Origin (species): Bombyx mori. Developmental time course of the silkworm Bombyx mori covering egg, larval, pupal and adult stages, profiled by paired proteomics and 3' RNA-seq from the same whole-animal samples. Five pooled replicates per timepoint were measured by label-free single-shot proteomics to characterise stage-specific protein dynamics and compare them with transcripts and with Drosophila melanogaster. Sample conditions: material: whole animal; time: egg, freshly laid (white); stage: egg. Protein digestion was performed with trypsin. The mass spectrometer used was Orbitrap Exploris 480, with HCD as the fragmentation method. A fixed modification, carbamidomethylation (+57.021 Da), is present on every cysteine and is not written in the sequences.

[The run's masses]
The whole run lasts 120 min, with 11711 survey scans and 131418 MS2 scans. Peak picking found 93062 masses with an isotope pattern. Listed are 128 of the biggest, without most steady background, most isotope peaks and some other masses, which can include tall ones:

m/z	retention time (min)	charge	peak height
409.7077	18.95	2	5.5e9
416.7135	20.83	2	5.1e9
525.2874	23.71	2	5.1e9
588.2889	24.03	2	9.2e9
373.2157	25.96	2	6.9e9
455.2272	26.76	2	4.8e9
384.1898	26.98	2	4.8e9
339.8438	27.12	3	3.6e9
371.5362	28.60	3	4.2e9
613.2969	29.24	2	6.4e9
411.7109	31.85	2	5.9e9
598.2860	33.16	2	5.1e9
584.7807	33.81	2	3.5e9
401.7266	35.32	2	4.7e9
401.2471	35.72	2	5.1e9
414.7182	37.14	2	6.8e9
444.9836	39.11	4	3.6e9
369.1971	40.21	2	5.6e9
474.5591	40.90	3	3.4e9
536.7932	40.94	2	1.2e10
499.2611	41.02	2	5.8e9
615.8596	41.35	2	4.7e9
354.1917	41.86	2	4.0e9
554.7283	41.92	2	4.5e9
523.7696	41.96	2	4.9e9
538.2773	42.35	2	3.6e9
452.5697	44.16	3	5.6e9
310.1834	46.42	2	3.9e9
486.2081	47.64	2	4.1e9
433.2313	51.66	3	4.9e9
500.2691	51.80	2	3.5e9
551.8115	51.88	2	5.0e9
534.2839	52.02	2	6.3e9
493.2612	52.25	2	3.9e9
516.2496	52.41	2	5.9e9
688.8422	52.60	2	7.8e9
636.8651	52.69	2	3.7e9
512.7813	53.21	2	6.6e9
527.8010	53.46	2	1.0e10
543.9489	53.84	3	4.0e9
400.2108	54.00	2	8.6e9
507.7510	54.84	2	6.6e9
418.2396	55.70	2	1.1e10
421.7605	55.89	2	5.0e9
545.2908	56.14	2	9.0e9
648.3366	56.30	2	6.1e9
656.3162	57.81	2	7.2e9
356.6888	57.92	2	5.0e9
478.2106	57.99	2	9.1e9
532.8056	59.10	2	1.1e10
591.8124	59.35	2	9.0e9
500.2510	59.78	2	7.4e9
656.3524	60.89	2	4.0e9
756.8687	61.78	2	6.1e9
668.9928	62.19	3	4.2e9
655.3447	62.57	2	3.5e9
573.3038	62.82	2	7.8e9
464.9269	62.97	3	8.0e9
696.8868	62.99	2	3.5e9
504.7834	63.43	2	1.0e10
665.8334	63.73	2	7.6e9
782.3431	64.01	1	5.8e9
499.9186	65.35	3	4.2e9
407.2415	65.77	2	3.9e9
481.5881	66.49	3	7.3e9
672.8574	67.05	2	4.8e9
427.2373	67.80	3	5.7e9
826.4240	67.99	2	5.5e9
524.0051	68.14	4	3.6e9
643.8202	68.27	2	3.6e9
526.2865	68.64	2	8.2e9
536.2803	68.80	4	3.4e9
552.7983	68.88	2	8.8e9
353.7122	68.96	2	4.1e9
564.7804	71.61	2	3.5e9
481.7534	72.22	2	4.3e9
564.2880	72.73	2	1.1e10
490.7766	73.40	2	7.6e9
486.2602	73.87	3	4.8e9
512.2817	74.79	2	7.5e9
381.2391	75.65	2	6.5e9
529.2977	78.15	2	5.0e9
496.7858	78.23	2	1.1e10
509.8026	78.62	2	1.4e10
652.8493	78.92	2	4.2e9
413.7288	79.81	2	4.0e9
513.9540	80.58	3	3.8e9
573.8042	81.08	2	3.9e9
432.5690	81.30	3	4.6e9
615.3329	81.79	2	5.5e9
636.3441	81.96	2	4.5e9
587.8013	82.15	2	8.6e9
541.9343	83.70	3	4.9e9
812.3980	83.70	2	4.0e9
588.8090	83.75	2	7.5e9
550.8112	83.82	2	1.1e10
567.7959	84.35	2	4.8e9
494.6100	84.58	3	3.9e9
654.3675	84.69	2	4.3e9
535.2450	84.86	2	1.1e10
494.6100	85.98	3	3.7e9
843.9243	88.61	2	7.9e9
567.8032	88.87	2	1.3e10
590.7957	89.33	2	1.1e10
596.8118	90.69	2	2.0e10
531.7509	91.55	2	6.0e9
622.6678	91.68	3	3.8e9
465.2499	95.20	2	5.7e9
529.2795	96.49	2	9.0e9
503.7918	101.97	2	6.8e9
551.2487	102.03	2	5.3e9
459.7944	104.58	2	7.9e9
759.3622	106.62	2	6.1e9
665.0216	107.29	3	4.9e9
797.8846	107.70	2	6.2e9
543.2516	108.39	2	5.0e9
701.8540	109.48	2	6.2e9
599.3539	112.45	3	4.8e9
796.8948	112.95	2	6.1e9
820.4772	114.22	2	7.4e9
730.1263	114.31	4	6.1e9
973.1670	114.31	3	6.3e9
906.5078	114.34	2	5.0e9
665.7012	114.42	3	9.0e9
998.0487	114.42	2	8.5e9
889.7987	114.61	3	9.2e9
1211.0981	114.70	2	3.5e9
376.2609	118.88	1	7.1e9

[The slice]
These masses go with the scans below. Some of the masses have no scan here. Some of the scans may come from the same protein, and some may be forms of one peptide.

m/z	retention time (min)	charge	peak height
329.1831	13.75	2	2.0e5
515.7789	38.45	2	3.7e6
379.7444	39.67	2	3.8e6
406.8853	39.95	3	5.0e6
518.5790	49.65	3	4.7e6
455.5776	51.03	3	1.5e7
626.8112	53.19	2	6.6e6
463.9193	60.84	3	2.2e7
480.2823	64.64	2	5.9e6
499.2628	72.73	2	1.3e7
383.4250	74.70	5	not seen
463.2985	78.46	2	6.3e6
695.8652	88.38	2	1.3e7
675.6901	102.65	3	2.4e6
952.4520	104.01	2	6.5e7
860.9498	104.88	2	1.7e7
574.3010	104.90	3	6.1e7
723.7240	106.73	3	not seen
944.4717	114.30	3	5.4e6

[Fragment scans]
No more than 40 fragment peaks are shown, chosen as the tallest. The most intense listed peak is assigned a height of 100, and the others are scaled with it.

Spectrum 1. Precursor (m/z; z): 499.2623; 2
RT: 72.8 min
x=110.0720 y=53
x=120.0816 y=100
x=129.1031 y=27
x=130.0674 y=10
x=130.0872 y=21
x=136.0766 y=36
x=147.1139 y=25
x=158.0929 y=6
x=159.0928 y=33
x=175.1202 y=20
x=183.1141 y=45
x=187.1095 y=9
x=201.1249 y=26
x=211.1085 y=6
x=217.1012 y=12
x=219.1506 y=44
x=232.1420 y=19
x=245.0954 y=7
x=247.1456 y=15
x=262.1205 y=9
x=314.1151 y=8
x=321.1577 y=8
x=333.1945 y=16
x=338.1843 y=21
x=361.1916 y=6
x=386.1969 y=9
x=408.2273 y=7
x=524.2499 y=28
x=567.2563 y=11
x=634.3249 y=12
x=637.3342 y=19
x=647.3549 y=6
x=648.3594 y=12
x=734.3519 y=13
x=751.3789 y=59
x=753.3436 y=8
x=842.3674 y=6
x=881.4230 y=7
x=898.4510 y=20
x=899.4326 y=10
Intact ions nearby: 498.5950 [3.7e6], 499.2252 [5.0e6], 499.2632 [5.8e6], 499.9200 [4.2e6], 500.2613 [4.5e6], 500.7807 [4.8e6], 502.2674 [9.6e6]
Assignments:
mz,ion
175.1202,y1
338.1843,y2
524.2499,y4
637.3342,y5
751.3789,y6
898.4510,y7
247.1456,b2
361.1916,b3
158.0929,y1-NH3
321.1577,y2-NH3
734.3519,y6-NH3
881.4230,y7-NH3
219.1506,a2
333.1945,a3
262.1205,FN internal
120.0816,F immonium
136.0766,Y immonium
Proposed peptide: VFNLGEYR
ID confidence: high
Protein: 6-phosphofructo-2-kinase domain-containing protein (A0A8R2LXE0)

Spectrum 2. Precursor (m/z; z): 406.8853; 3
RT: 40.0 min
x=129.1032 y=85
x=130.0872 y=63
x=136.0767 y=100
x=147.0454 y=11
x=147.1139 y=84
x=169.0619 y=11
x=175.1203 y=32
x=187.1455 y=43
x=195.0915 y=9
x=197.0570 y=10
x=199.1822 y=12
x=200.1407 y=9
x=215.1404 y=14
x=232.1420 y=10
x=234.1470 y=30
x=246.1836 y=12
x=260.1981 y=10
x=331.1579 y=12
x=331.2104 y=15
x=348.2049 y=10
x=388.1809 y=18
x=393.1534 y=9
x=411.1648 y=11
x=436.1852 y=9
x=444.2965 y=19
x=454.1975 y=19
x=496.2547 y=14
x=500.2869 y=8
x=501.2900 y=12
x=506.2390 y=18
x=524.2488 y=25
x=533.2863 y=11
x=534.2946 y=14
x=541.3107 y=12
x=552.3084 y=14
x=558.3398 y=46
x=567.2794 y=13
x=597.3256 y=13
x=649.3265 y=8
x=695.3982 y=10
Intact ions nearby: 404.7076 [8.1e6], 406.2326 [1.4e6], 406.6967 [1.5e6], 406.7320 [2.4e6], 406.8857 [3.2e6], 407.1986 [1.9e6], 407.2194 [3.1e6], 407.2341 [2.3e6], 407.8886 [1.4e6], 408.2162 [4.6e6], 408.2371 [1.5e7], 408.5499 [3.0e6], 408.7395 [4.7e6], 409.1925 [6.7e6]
Assignments:
mz,ion
175.1203,y1
232.1420,y2
331.2104,y3
444.2965,y4
558.3398,y5
695.3982,y6
348.2049,y6(2+)
195.0915,b2
411.1648,b4
524.2488,b5
331.1579,b6(2+)
388.1809,b7(2+)
541.3107,y5-NH3
393.1534,b4-H2O
506.2390,b5-H2O
496.2547,a5
Proposed peptide: HGESLHNLVGR
ID confidence: high
Protein: 6-phosphofructo-2-kinase domain-containing protein (A0A8R2LXE0)

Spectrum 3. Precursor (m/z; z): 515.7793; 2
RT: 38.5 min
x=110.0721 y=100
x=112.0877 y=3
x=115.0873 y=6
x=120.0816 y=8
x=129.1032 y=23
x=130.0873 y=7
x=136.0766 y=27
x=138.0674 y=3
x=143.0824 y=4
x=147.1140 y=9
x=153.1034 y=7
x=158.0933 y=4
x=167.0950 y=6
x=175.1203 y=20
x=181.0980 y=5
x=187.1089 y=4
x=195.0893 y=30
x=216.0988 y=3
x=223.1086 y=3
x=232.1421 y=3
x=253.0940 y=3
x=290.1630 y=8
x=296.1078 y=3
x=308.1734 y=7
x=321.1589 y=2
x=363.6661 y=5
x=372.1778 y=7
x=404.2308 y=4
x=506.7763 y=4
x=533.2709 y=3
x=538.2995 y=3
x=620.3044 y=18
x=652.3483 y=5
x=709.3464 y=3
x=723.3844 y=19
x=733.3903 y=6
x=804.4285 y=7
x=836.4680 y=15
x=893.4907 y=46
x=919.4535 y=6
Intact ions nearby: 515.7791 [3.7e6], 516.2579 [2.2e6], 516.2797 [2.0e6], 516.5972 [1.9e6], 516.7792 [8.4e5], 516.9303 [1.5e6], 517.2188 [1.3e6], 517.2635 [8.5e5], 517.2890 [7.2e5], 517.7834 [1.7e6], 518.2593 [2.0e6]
Assignments:
mz,ion
175.1203,y1
538.2995,y4
652.3483,y5
723.3844,y6
836.4680,y7
893.4907,y8
195.0893,b2
308.1734,b3
158.0933,y1-NH3
321.1589,y2-NH3
290.1630,b3-H2O
167.0950,a2
506.7763,parent-H2O(2+)
110.0721,H immonium
112.0877,R-NH3 immonium
136.0766,Y immonium
Proposed peptide: HGIANVTYR
ID confidence: high
Protein: NEDD8-activating enzyme E1 catalytic subunit (A0A8R1WJ63)
Likely also present: KNTFHDAISETQR (3+), giving y3 404.2308, y4 533.2709, y5 620.3044, y6 733.3903, y7 804.4285, y8 919.4535

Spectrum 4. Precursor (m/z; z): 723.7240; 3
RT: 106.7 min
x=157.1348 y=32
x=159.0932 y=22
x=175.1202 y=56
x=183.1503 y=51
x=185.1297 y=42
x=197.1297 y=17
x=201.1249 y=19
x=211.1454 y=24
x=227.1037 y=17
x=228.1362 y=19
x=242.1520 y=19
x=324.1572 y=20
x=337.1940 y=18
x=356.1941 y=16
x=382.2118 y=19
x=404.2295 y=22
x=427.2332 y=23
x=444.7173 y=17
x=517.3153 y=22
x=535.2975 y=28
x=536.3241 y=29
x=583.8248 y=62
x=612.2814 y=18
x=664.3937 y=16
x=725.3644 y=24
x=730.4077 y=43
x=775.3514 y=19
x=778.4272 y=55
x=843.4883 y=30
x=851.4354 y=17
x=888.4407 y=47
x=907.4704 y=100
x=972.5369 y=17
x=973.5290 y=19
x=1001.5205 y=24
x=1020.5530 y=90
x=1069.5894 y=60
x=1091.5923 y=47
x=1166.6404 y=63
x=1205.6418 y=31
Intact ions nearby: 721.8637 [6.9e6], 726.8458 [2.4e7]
Assignments:
mz,ion
175.1202,y1
536.3241,y4
337.1940,y5(2+)
730.4077,y6
843.4883,y7
972.5369,y8
1069.5894,y9
535.2975,y9(2+)
1166.6404,y10
583.8248,y10(2+)
211.1454,b2
725.3644,b6
888.4407,b7
444.7173,b7(2+)
1001.5205,b8
183.1503,a2
973.5290,a8
227.1037,PE internal
324.1572,PPE internal
612.2814,PETFH internal
775.3514,PETFHY internal
Proposed peptide: LPETFHYLPPEIGHFITR at M+2
ID confidence: high
Protein: Probable Ufm1-specific protease 2 (A0A8R2LZN5)

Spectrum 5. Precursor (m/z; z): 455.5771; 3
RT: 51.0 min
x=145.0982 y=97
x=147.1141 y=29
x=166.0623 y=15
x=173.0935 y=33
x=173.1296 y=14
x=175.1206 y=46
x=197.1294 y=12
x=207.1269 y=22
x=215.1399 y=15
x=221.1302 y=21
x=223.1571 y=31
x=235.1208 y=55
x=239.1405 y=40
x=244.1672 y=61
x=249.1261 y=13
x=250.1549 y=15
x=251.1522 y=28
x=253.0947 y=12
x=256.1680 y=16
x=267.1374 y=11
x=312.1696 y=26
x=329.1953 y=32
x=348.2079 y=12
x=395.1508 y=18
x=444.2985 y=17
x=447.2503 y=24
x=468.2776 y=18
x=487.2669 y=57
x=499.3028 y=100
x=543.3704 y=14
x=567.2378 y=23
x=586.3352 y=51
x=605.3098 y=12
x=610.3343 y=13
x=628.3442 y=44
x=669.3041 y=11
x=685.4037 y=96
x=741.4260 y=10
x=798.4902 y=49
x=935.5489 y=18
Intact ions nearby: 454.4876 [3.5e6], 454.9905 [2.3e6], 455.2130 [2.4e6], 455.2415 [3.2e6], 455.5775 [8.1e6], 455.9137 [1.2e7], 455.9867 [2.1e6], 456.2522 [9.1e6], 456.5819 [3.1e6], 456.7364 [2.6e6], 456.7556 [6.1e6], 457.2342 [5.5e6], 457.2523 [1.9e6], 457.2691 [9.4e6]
Assignments:
mz,ion
175.1206,y1
329.1953,y3
487.2669,y5
586.3352,y6
685.4037,y7
798.4902,y8
935.5489,y9
468.2776,y9(2+)
173.0935,b2
567.2378,b5
312.1696,y3-NH3
145.0982,a2
207.1269,PH-CO internal
223.1571,HI-CO internal
235.1208,PH internal
251.1522,HI internal
256.1680,VVG internal
348.2079,PHI internal
395.1508,CPH internal
Proposed peptide: TACPHIVVGTPGR
ID confidence: high
Protein: RNA helicase (A0A8R1WLU6)

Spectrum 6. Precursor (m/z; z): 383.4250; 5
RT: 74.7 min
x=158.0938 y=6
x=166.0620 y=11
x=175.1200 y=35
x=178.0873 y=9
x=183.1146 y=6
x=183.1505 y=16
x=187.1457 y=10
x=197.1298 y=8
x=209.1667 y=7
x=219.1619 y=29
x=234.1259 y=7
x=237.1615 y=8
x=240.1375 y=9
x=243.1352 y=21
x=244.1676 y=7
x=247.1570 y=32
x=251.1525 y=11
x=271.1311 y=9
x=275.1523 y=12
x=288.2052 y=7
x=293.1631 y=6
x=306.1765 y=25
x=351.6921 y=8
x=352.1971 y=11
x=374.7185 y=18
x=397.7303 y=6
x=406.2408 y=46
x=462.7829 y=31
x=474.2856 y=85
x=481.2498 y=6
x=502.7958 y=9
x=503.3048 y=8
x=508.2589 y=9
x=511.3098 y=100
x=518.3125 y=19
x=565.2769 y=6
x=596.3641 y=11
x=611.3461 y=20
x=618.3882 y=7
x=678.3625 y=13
Assignments:
mz,ion
175.1200,y1
518.3125,y4
406.2408,y6(2+)
462.7829,y7(2+)
511.3098,y8(2+)
596.3641,y10(2+)
352.1971,b3
158.0938,y1-NH3
397.7303,y6-NH3(2+)
502.7958,y8-NH3(2+)
197.1298,b2-H2O
611.3461,b11-H2O(2+)
187.1457,a2
251.1525,LH internal
508.2589,LHEQ internal
Proposed peptide: TLHEQLGLPLHRPVFR
ID confidence: high
Protein: Probable Ufm1-specific protease 2 (A0A8R2LZN5)

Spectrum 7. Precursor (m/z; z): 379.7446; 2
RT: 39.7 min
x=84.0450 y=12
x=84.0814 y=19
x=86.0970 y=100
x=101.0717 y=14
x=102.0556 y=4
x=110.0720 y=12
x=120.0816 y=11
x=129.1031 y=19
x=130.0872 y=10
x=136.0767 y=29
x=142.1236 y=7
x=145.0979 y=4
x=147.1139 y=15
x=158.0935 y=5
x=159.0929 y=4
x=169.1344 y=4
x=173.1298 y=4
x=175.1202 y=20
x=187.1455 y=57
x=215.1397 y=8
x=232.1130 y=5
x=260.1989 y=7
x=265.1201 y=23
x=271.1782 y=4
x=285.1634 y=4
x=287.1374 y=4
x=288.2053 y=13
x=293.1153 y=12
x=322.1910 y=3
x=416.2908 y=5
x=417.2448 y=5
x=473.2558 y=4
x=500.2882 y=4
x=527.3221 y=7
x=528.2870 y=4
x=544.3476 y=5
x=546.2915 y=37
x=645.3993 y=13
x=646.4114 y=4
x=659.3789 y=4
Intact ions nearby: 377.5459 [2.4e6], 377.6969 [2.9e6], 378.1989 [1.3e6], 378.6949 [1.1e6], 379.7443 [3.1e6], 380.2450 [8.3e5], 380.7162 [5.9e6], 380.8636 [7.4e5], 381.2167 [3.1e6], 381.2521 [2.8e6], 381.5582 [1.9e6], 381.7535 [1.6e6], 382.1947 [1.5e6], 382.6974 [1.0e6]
Assignments:
mz,ion
147.1139,y1
260.1989,y2
416.2908,y4
544.3476,y5
645.3993,y6
215.1397,b2
129.1031,y1-H2O
130.0872,y1-NH3
527.3221,y5-NH3
187.1455,a2
287.1374,TQG internal
84.0450,Q-NH3 immonium
84.0814,K-NH3 immonium
86.0970,L/I immonium
101.0717,Q immonium
Proposed peptide: LTQGVLK
ID confidence: high
Protein: NEDD8-activating enzyme E1 catalytic subunit (A0A8R1WJ63)

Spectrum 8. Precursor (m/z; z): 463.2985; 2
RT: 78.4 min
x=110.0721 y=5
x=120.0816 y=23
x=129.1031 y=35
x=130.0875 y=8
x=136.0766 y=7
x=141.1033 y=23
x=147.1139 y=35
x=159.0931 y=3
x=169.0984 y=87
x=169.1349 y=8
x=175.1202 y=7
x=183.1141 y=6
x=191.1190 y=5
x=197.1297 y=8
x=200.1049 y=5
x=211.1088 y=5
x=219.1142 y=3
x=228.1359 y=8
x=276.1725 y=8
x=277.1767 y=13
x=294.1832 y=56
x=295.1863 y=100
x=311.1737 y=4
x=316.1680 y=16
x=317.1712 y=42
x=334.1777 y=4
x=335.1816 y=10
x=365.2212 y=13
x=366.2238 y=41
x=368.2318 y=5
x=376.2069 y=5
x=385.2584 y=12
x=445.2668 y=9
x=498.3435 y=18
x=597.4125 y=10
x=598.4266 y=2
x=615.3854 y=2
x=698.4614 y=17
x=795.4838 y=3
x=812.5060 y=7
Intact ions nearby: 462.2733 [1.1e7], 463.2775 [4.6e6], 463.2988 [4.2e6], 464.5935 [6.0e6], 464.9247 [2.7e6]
Assignments:
mz,ion
175.1202,y1
385.2584,y3
498.3435,y4
597.4125,y5
698.4614,y6
812.5060,y7
228.1359,b2
368.2318,y3-NH3
795.4838,y7-NH3
211.1088,b2-NH3
311.1737,b3-H2O
Proposed peptide: LNTVLPLR
ID confidence: fairly high
Protein: Probable Ufm1-specific protease 2 (A0A8R2LZN5)

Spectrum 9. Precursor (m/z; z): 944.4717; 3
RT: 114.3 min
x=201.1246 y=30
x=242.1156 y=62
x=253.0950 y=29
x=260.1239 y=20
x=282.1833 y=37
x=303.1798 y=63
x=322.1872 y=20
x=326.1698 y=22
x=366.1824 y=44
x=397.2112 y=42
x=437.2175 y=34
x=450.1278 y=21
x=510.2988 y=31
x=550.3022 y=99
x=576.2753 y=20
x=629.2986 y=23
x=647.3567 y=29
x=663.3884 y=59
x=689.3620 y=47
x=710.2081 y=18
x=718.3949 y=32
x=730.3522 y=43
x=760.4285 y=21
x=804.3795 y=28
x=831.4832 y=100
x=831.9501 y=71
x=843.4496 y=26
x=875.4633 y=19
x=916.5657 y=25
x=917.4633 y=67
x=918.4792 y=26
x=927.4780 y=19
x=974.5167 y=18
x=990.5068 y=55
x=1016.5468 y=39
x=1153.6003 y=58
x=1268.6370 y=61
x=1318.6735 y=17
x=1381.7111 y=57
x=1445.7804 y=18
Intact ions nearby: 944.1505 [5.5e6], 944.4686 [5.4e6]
Assignments:
mz,ion
303.1798,y2
629.2986,y5
730.3522,y6
990.5068,y8
1445.7804,y12
260.1239,b3
242.1156,b3-H2O
Proposed peptide: STAISMFFELEEKDLVFITNPDQR at M+1
ID confidence: fairly high
Protein: Translation elongation factor 2 (tef2, Q1HPK6)

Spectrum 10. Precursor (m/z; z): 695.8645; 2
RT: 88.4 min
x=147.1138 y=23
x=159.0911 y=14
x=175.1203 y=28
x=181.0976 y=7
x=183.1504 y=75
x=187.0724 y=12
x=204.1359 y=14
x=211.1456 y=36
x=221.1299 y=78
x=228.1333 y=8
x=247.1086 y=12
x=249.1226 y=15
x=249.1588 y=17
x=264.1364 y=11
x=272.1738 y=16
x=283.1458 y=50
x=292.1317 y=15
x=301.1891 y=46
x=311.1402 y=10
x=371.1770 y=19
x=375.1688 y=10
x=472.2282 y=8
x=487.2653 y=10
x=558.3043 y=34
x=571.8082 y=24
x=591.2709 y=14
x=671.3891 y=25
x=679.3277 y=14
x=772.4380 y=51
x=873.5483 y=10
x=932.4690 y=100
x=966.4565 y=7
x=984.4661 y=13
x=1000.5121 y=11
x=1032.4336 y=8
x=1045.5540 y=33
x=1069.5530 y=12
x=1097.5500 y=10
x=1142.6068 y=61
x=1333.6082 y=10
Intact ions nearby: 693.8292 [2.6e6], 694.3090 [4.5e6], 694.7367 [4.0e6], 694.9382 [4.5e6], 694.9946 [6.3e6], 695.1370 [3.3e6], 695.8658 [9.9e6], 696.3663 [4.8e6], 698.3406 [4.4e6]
Assignments:
mz,ion
175.1203,y1
272.1738,y2
487.2653,y4
558.3043,y5
671.3891,y6
772.4380,y7
932.4690,y8
1045.5540,y9
1142.6068,y10
571.8082,y10(2+)
249.1226,b2
221.1299,a2
183.1504,PL-CO internal
211.1456,PL internal
371.1770,PLC internal
472.2282,PLCT internal
Proposed peptide: TFPLCTIANTPR
ID confidence: high
Protein: NEDD8-activating enzyme E1 catalytic subunit (A0A8R1WJ63)

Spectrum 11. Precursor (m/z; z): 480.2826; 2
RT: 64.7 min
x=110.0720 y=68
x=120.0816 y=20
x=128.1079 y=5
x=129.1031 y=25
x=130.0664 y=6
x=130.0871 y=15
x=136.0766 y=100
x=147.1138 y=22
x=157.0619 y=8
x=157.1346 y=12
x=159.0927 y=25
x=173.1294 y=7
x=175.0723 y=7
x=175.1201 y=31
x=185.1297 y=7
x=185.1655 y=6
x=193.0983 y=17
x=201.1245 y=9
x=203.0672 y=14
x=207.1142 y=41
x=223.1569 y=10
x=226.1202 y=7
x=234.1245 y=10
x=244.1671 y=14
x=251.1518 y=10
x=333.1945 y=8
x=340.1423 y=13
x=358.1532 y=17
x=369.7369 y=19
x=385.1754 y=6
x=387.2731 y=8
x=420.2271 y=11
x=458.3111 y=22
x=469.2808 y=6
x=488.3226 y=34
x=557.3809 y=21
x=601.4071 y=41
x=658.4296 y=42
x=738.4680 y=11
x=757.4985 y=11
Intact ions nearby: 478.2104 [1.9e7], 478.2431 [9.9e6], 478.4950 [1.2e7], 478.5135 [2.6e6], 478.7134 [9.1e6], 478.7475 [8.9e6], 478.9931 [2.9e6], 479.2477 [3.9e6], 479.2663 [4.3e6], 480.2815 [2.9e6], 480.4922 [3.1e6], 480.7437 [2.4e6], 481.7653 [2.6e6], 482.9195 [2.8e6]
Assignments:
mz,ion
175.1201,y1
387.2731,y3
458.3111,y4
557.3809,y5
658.4296,y6
757.4985,y7
203.0672,b2
385.1754,b4-H2O
175.0723,a2
Proposed peptide: SDVTVALVR
ID confidence: high
Protein: Probable Ufm1-specific protease 2 (A0A8R2LZN5)

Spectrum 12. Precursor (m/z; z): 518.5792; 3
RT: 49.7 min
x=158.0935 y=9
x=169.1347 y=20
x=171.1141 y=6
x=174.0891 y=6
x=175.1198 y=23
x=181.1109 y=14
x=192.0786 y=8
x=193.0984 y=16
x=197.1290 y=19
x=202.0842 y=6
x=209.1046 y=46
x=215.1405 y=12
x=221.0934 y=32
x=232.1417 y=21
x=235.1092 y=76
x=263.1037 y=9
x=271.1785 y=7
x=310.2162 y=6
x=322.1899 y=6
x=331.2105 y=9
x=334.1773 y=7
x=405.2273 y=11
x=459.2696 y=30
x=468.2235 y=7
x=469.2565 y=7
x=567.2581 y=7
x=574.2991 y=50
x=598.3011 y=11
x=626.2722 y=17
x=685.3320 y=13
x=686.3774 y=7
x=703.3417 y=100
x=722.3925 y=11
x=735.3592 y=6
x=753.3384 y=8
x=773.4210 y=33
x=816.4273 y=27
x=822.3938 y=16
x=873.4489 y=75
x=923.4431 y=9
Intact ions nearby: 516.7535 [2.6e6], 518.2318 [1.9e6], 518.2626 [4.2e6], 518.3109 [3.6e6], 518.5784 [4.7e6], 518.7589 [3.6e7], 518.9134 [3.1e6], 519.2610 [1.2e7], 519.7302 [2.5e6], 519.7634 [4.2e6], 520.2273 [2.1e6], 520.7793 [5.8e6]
Assignments:
mz,ion
175.1198,y1
322.1899,y2
469.2565,y3
598.3011,y4
735.3592,y5
822.3938,y6
923.4431,y7
209.1046,b2
468.2235,b5
158.0935,y1-NH3
181.1109,a2
Proposed peptide: HATSAYTSHEFFR
ID confidence: high
Protein: 6-phosphofructo-2-kinase domain-containing protein (A0A8R2LXE0)
Likely also present: YGIEDQVGR (2+), giving b2 221.0934, y2 232.1417, y3 331.2105, b3 334.1773, y4 459.2696, y5 574.2991, y6 703.3417, y7 816.4273, y8 873.4489

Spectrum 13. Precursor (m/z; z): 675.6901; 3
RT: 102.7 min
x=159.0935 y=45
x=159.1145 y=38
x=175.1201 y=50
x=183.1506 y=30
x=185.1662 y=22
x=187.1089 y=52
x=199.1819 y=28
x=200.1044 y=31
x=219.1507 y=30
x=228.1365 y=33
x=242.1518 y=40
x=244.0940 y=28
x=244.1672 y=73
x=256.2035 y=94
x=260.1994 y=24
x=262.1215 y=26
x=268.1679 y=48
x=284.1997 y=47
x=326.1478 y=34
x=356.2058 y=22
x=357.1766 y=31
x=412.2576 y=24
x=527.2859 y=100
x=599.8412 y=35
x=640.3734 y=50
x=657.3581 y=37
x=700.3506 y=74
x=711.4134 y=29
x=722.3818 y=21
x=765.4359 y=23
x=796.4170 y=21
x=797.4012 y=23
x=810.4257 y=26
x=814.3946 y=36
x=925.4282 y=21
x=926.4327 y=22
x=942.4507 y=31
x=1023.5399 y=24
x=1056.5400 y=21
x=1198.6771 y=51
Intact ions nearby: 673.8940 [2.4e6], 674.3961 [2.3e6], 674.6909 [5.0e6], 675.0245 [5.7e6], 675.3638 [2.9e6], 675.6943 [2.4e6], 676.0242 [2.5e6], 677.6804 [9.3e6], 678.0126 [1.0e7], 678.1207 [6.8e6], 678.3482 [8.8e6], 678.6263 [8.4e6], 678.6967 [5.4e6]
Assignments:
mz,ion
260.1994,y2
1198.6771,y10
599.8412,y10(2+)
722.3818,y13(2+)
187.1089,b2
268.1679,b3-H2O
159.1145,a2
Proposed peptide: VSVFFGGMPIQKDEEVLK at M+2
ID confidence: low
Protein: RNA helicase (A0A8R1WLU6), if the peptide is right

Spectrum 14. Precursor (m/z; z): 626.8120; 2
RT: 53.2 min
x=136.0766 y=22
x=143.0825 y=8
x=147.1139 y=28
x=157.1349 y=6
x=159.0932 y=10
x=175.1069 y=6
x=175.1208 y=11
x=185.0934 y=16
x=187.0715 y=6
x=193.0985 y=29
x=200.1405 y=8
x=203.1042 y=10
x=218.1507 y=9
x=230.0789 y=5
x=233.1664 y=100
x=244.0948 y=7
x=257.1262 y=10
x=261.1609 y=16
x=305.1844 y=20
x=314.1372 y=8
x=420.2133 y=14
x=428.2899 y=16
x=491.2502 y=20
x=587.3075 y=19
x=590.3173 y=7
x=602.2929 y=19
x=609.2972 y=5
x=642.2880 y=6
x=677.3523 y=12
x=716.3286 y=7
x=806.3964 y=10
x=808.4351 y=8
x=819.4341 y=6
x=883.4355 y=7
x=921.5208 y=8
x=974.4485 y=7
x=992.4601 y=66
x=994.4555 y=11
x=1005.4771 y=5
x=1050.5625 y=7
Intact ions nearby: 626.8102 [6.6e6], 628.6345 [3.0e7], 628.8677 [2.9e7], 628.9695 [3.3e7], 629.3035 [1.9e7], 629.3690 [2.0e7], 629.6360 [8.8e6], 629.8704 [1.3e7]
Assignments:
mz,ion
147.1139,y1
305.1844,y3
420.2133,y4
491.2502,y5
590.3173,y6
677.3523,y7
806.3964,y8
992.4601,y10
261.1609,b2
974.4485,y10-H2O
233.1664,a2
187.0715,GE internal
244.0948,ADG internal
Proposed peptide: FIGEESVADGTK
ID confidence: high
Protein: Inositol-1-monophosphatase (A0A8R2AJU5)

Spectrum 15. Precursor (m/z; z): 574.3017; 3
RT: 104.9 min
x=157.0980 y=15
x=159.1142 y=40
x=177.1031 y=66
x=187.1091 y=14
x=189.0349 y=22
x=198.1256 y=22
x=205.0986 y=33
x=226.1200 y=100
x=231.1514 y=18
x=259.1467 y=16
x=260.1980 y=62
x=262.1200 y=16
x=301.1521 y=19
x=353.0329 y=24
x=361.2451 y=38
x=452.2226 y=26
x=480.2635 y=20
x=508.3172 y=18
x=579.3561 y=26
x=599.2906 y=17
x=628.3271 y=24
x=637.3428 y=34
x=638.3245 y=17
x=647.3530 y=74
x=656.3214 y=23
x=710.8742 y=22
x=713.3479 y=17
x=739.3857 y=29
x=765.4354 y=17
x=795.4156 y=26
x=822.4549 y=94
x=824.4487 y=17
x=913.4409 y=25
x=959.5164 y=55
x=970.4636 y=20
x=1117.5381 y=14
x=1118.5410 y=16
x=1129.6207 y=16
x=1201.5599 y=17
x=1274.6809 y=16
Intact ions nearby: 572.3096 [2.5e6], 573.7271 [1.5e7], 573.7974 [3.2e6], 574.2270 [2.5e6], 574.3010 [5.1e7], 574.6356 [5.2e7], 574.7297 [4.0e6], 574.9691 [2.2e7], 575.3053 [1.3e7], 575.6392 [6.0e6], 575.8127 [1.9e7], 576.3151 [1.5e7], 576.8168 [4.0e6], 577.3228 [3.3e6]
Assignments:
mz,ion
260.1980,y2
361.2451,y3
508.3172,y4
579.3561,y5
765.4354,y6
822.4549,y7
959.5164,y8
480.2635,y8(2+)
1129.6207,y10
637.3428,y12(2+)
710.8742,y13(2+)
739.3857,y14(2+)
301.1521,b4
628.3271,y12-H2O(2+)
226.1200,b3-H2O
157.0980,VG internal
159.1142,SV-CO internal
177.1031,GF-CO internal
187.1091,SV internal
205.0986,GF internal
262.1200,GFG internal
Proposed peptide: GSVGFGSGLHGWAFTLK
ID confidence: high
Protein: Translation elongation factor 2 (tef2, Q1HPK6)

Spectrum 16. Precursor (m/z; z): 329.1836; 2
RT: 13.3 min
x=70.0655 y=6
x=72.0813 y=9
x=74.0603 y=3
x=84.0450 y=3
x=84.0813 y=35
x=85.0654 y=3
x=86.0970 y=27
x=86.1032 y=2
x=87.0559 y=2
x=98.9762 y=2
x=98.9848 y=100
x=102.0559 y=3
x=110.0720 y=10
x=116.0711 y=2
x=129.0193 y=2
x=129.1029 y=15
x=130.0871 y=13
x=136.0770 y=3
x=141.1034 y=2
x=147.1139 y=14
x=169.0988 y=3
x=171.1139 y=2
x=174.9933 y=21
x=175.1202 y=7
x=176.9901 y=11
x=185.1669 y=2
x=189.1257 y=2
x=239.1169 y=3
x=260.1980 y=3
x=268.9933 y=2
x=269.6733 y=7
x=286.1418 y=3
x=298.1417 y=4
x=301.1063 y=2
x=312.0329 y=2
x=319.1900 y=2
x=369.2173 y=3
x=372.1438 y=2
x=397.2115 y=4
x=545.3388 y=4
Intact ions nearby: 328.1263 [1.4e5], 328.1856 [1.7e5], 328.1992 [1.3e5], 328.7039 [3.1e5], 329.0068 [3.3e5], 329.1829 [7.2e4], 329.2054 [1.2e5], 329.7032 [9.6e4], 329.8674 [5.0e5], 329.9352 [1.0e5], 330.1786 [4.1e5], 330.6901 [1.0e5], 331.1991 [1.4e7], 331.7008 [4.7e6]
Assignments: -
Proposed peptide: unidentified

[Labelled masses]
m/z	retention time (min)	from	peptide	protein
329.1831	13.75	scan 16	unknown	-
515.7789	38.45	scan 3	HGIANVTYR	NEDD8-activating enzyme E1 catalytic subunit (A0A8R1WJ63)
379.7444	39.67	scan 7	LTQGVLK	NEDD8-activating enzyme E1 catalytic subunit (A0A8R1WJ63)
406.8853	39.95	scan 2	HGESLHNLVGR	6-phosphofructo-2-kinase domain-containing protein (A0A8R2LXE0)
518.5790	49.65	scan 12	HATSAYTSHEFFR	6-phosphofructo-2-kinase domain-containing protein (A0A8R2LXE0)
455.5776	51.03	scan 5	TACPHIVVGTPGR	RNA helicase (A0A8R1WLU6)
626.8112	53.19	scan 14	FIGEESVADGTK	Inositol-1-monophosphatase (A0A8R2AJU5)
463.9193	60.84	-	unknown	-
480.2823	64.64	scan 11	SDVTVALVR	Probable Ufm1-specific protease 2 (A0A8R2LZN5)
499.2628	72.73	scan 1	VFNLGEYR	6-phosphofructo-2-kinase domain-containing protein (A0A8R2LXE0)
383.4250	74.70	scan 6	TLHEQLGLPLHRPVFR	Probable Ufm1-specific protease 2 (A0A8R2LZN5)
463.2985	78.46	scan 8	LNTVLPLR	Probable Ufm1-specific protease 2 (A0A8R2LZN5)
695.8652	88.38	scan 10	TFPLCTIANTPR	NEDD8-activating enzyme E1 catalytic subunit (A0A8R1WJ63)
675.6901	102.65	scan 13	VSVFFGGMPIQKDEEVLK at M+2 (uncertain)	RNA helicase (A0A8R1WLU6), if the peptide is right
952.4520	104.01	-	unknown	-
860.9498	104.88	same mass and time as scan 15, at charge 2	GSVGFGSGLHGWAFTLK	tef2
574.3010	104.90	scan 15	GSVGFGSGLHGWAFTLK	tef2
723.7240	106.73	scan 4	LPETFHYLPPEIGHFITR at M+2	Probable Ufm1-specific protease 2 (A0A8R2LZN5)
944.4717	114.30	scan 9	STAISMFFELEEKDLVFITNPDQR at M+1	tef2

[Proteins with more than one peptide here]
- Scans 1, 2 and 12: 3 peptides of 6-phosphofructo-2-kinase domain-containing protein (A0A8R2LXE0). These scans cover residues 100-107, 109-121 and 286-296 of its 518 residues.
- Scans 3, 7 and 10: 3 peptides of NEDD8-activating enzyme E1 catalytic subunit (A0A8R1WJ63). These scans cover residues 211-222 and 270-285 of its 448 residues.
- Scans 4, 6, 8 and 11: 4 peptides of Probable Ufm1-specific protease 2 (A0A8R2LZN5). These scans cover residues 140-147, 318-335, 352-367 and 394-402 of its 589 residues.
- Scans 9 and 15: 2 peptides of Translation elongation factor 2 (tef2, Q1HPK6). These scans cover residues 72-95 and 213-229 of its 844 residues.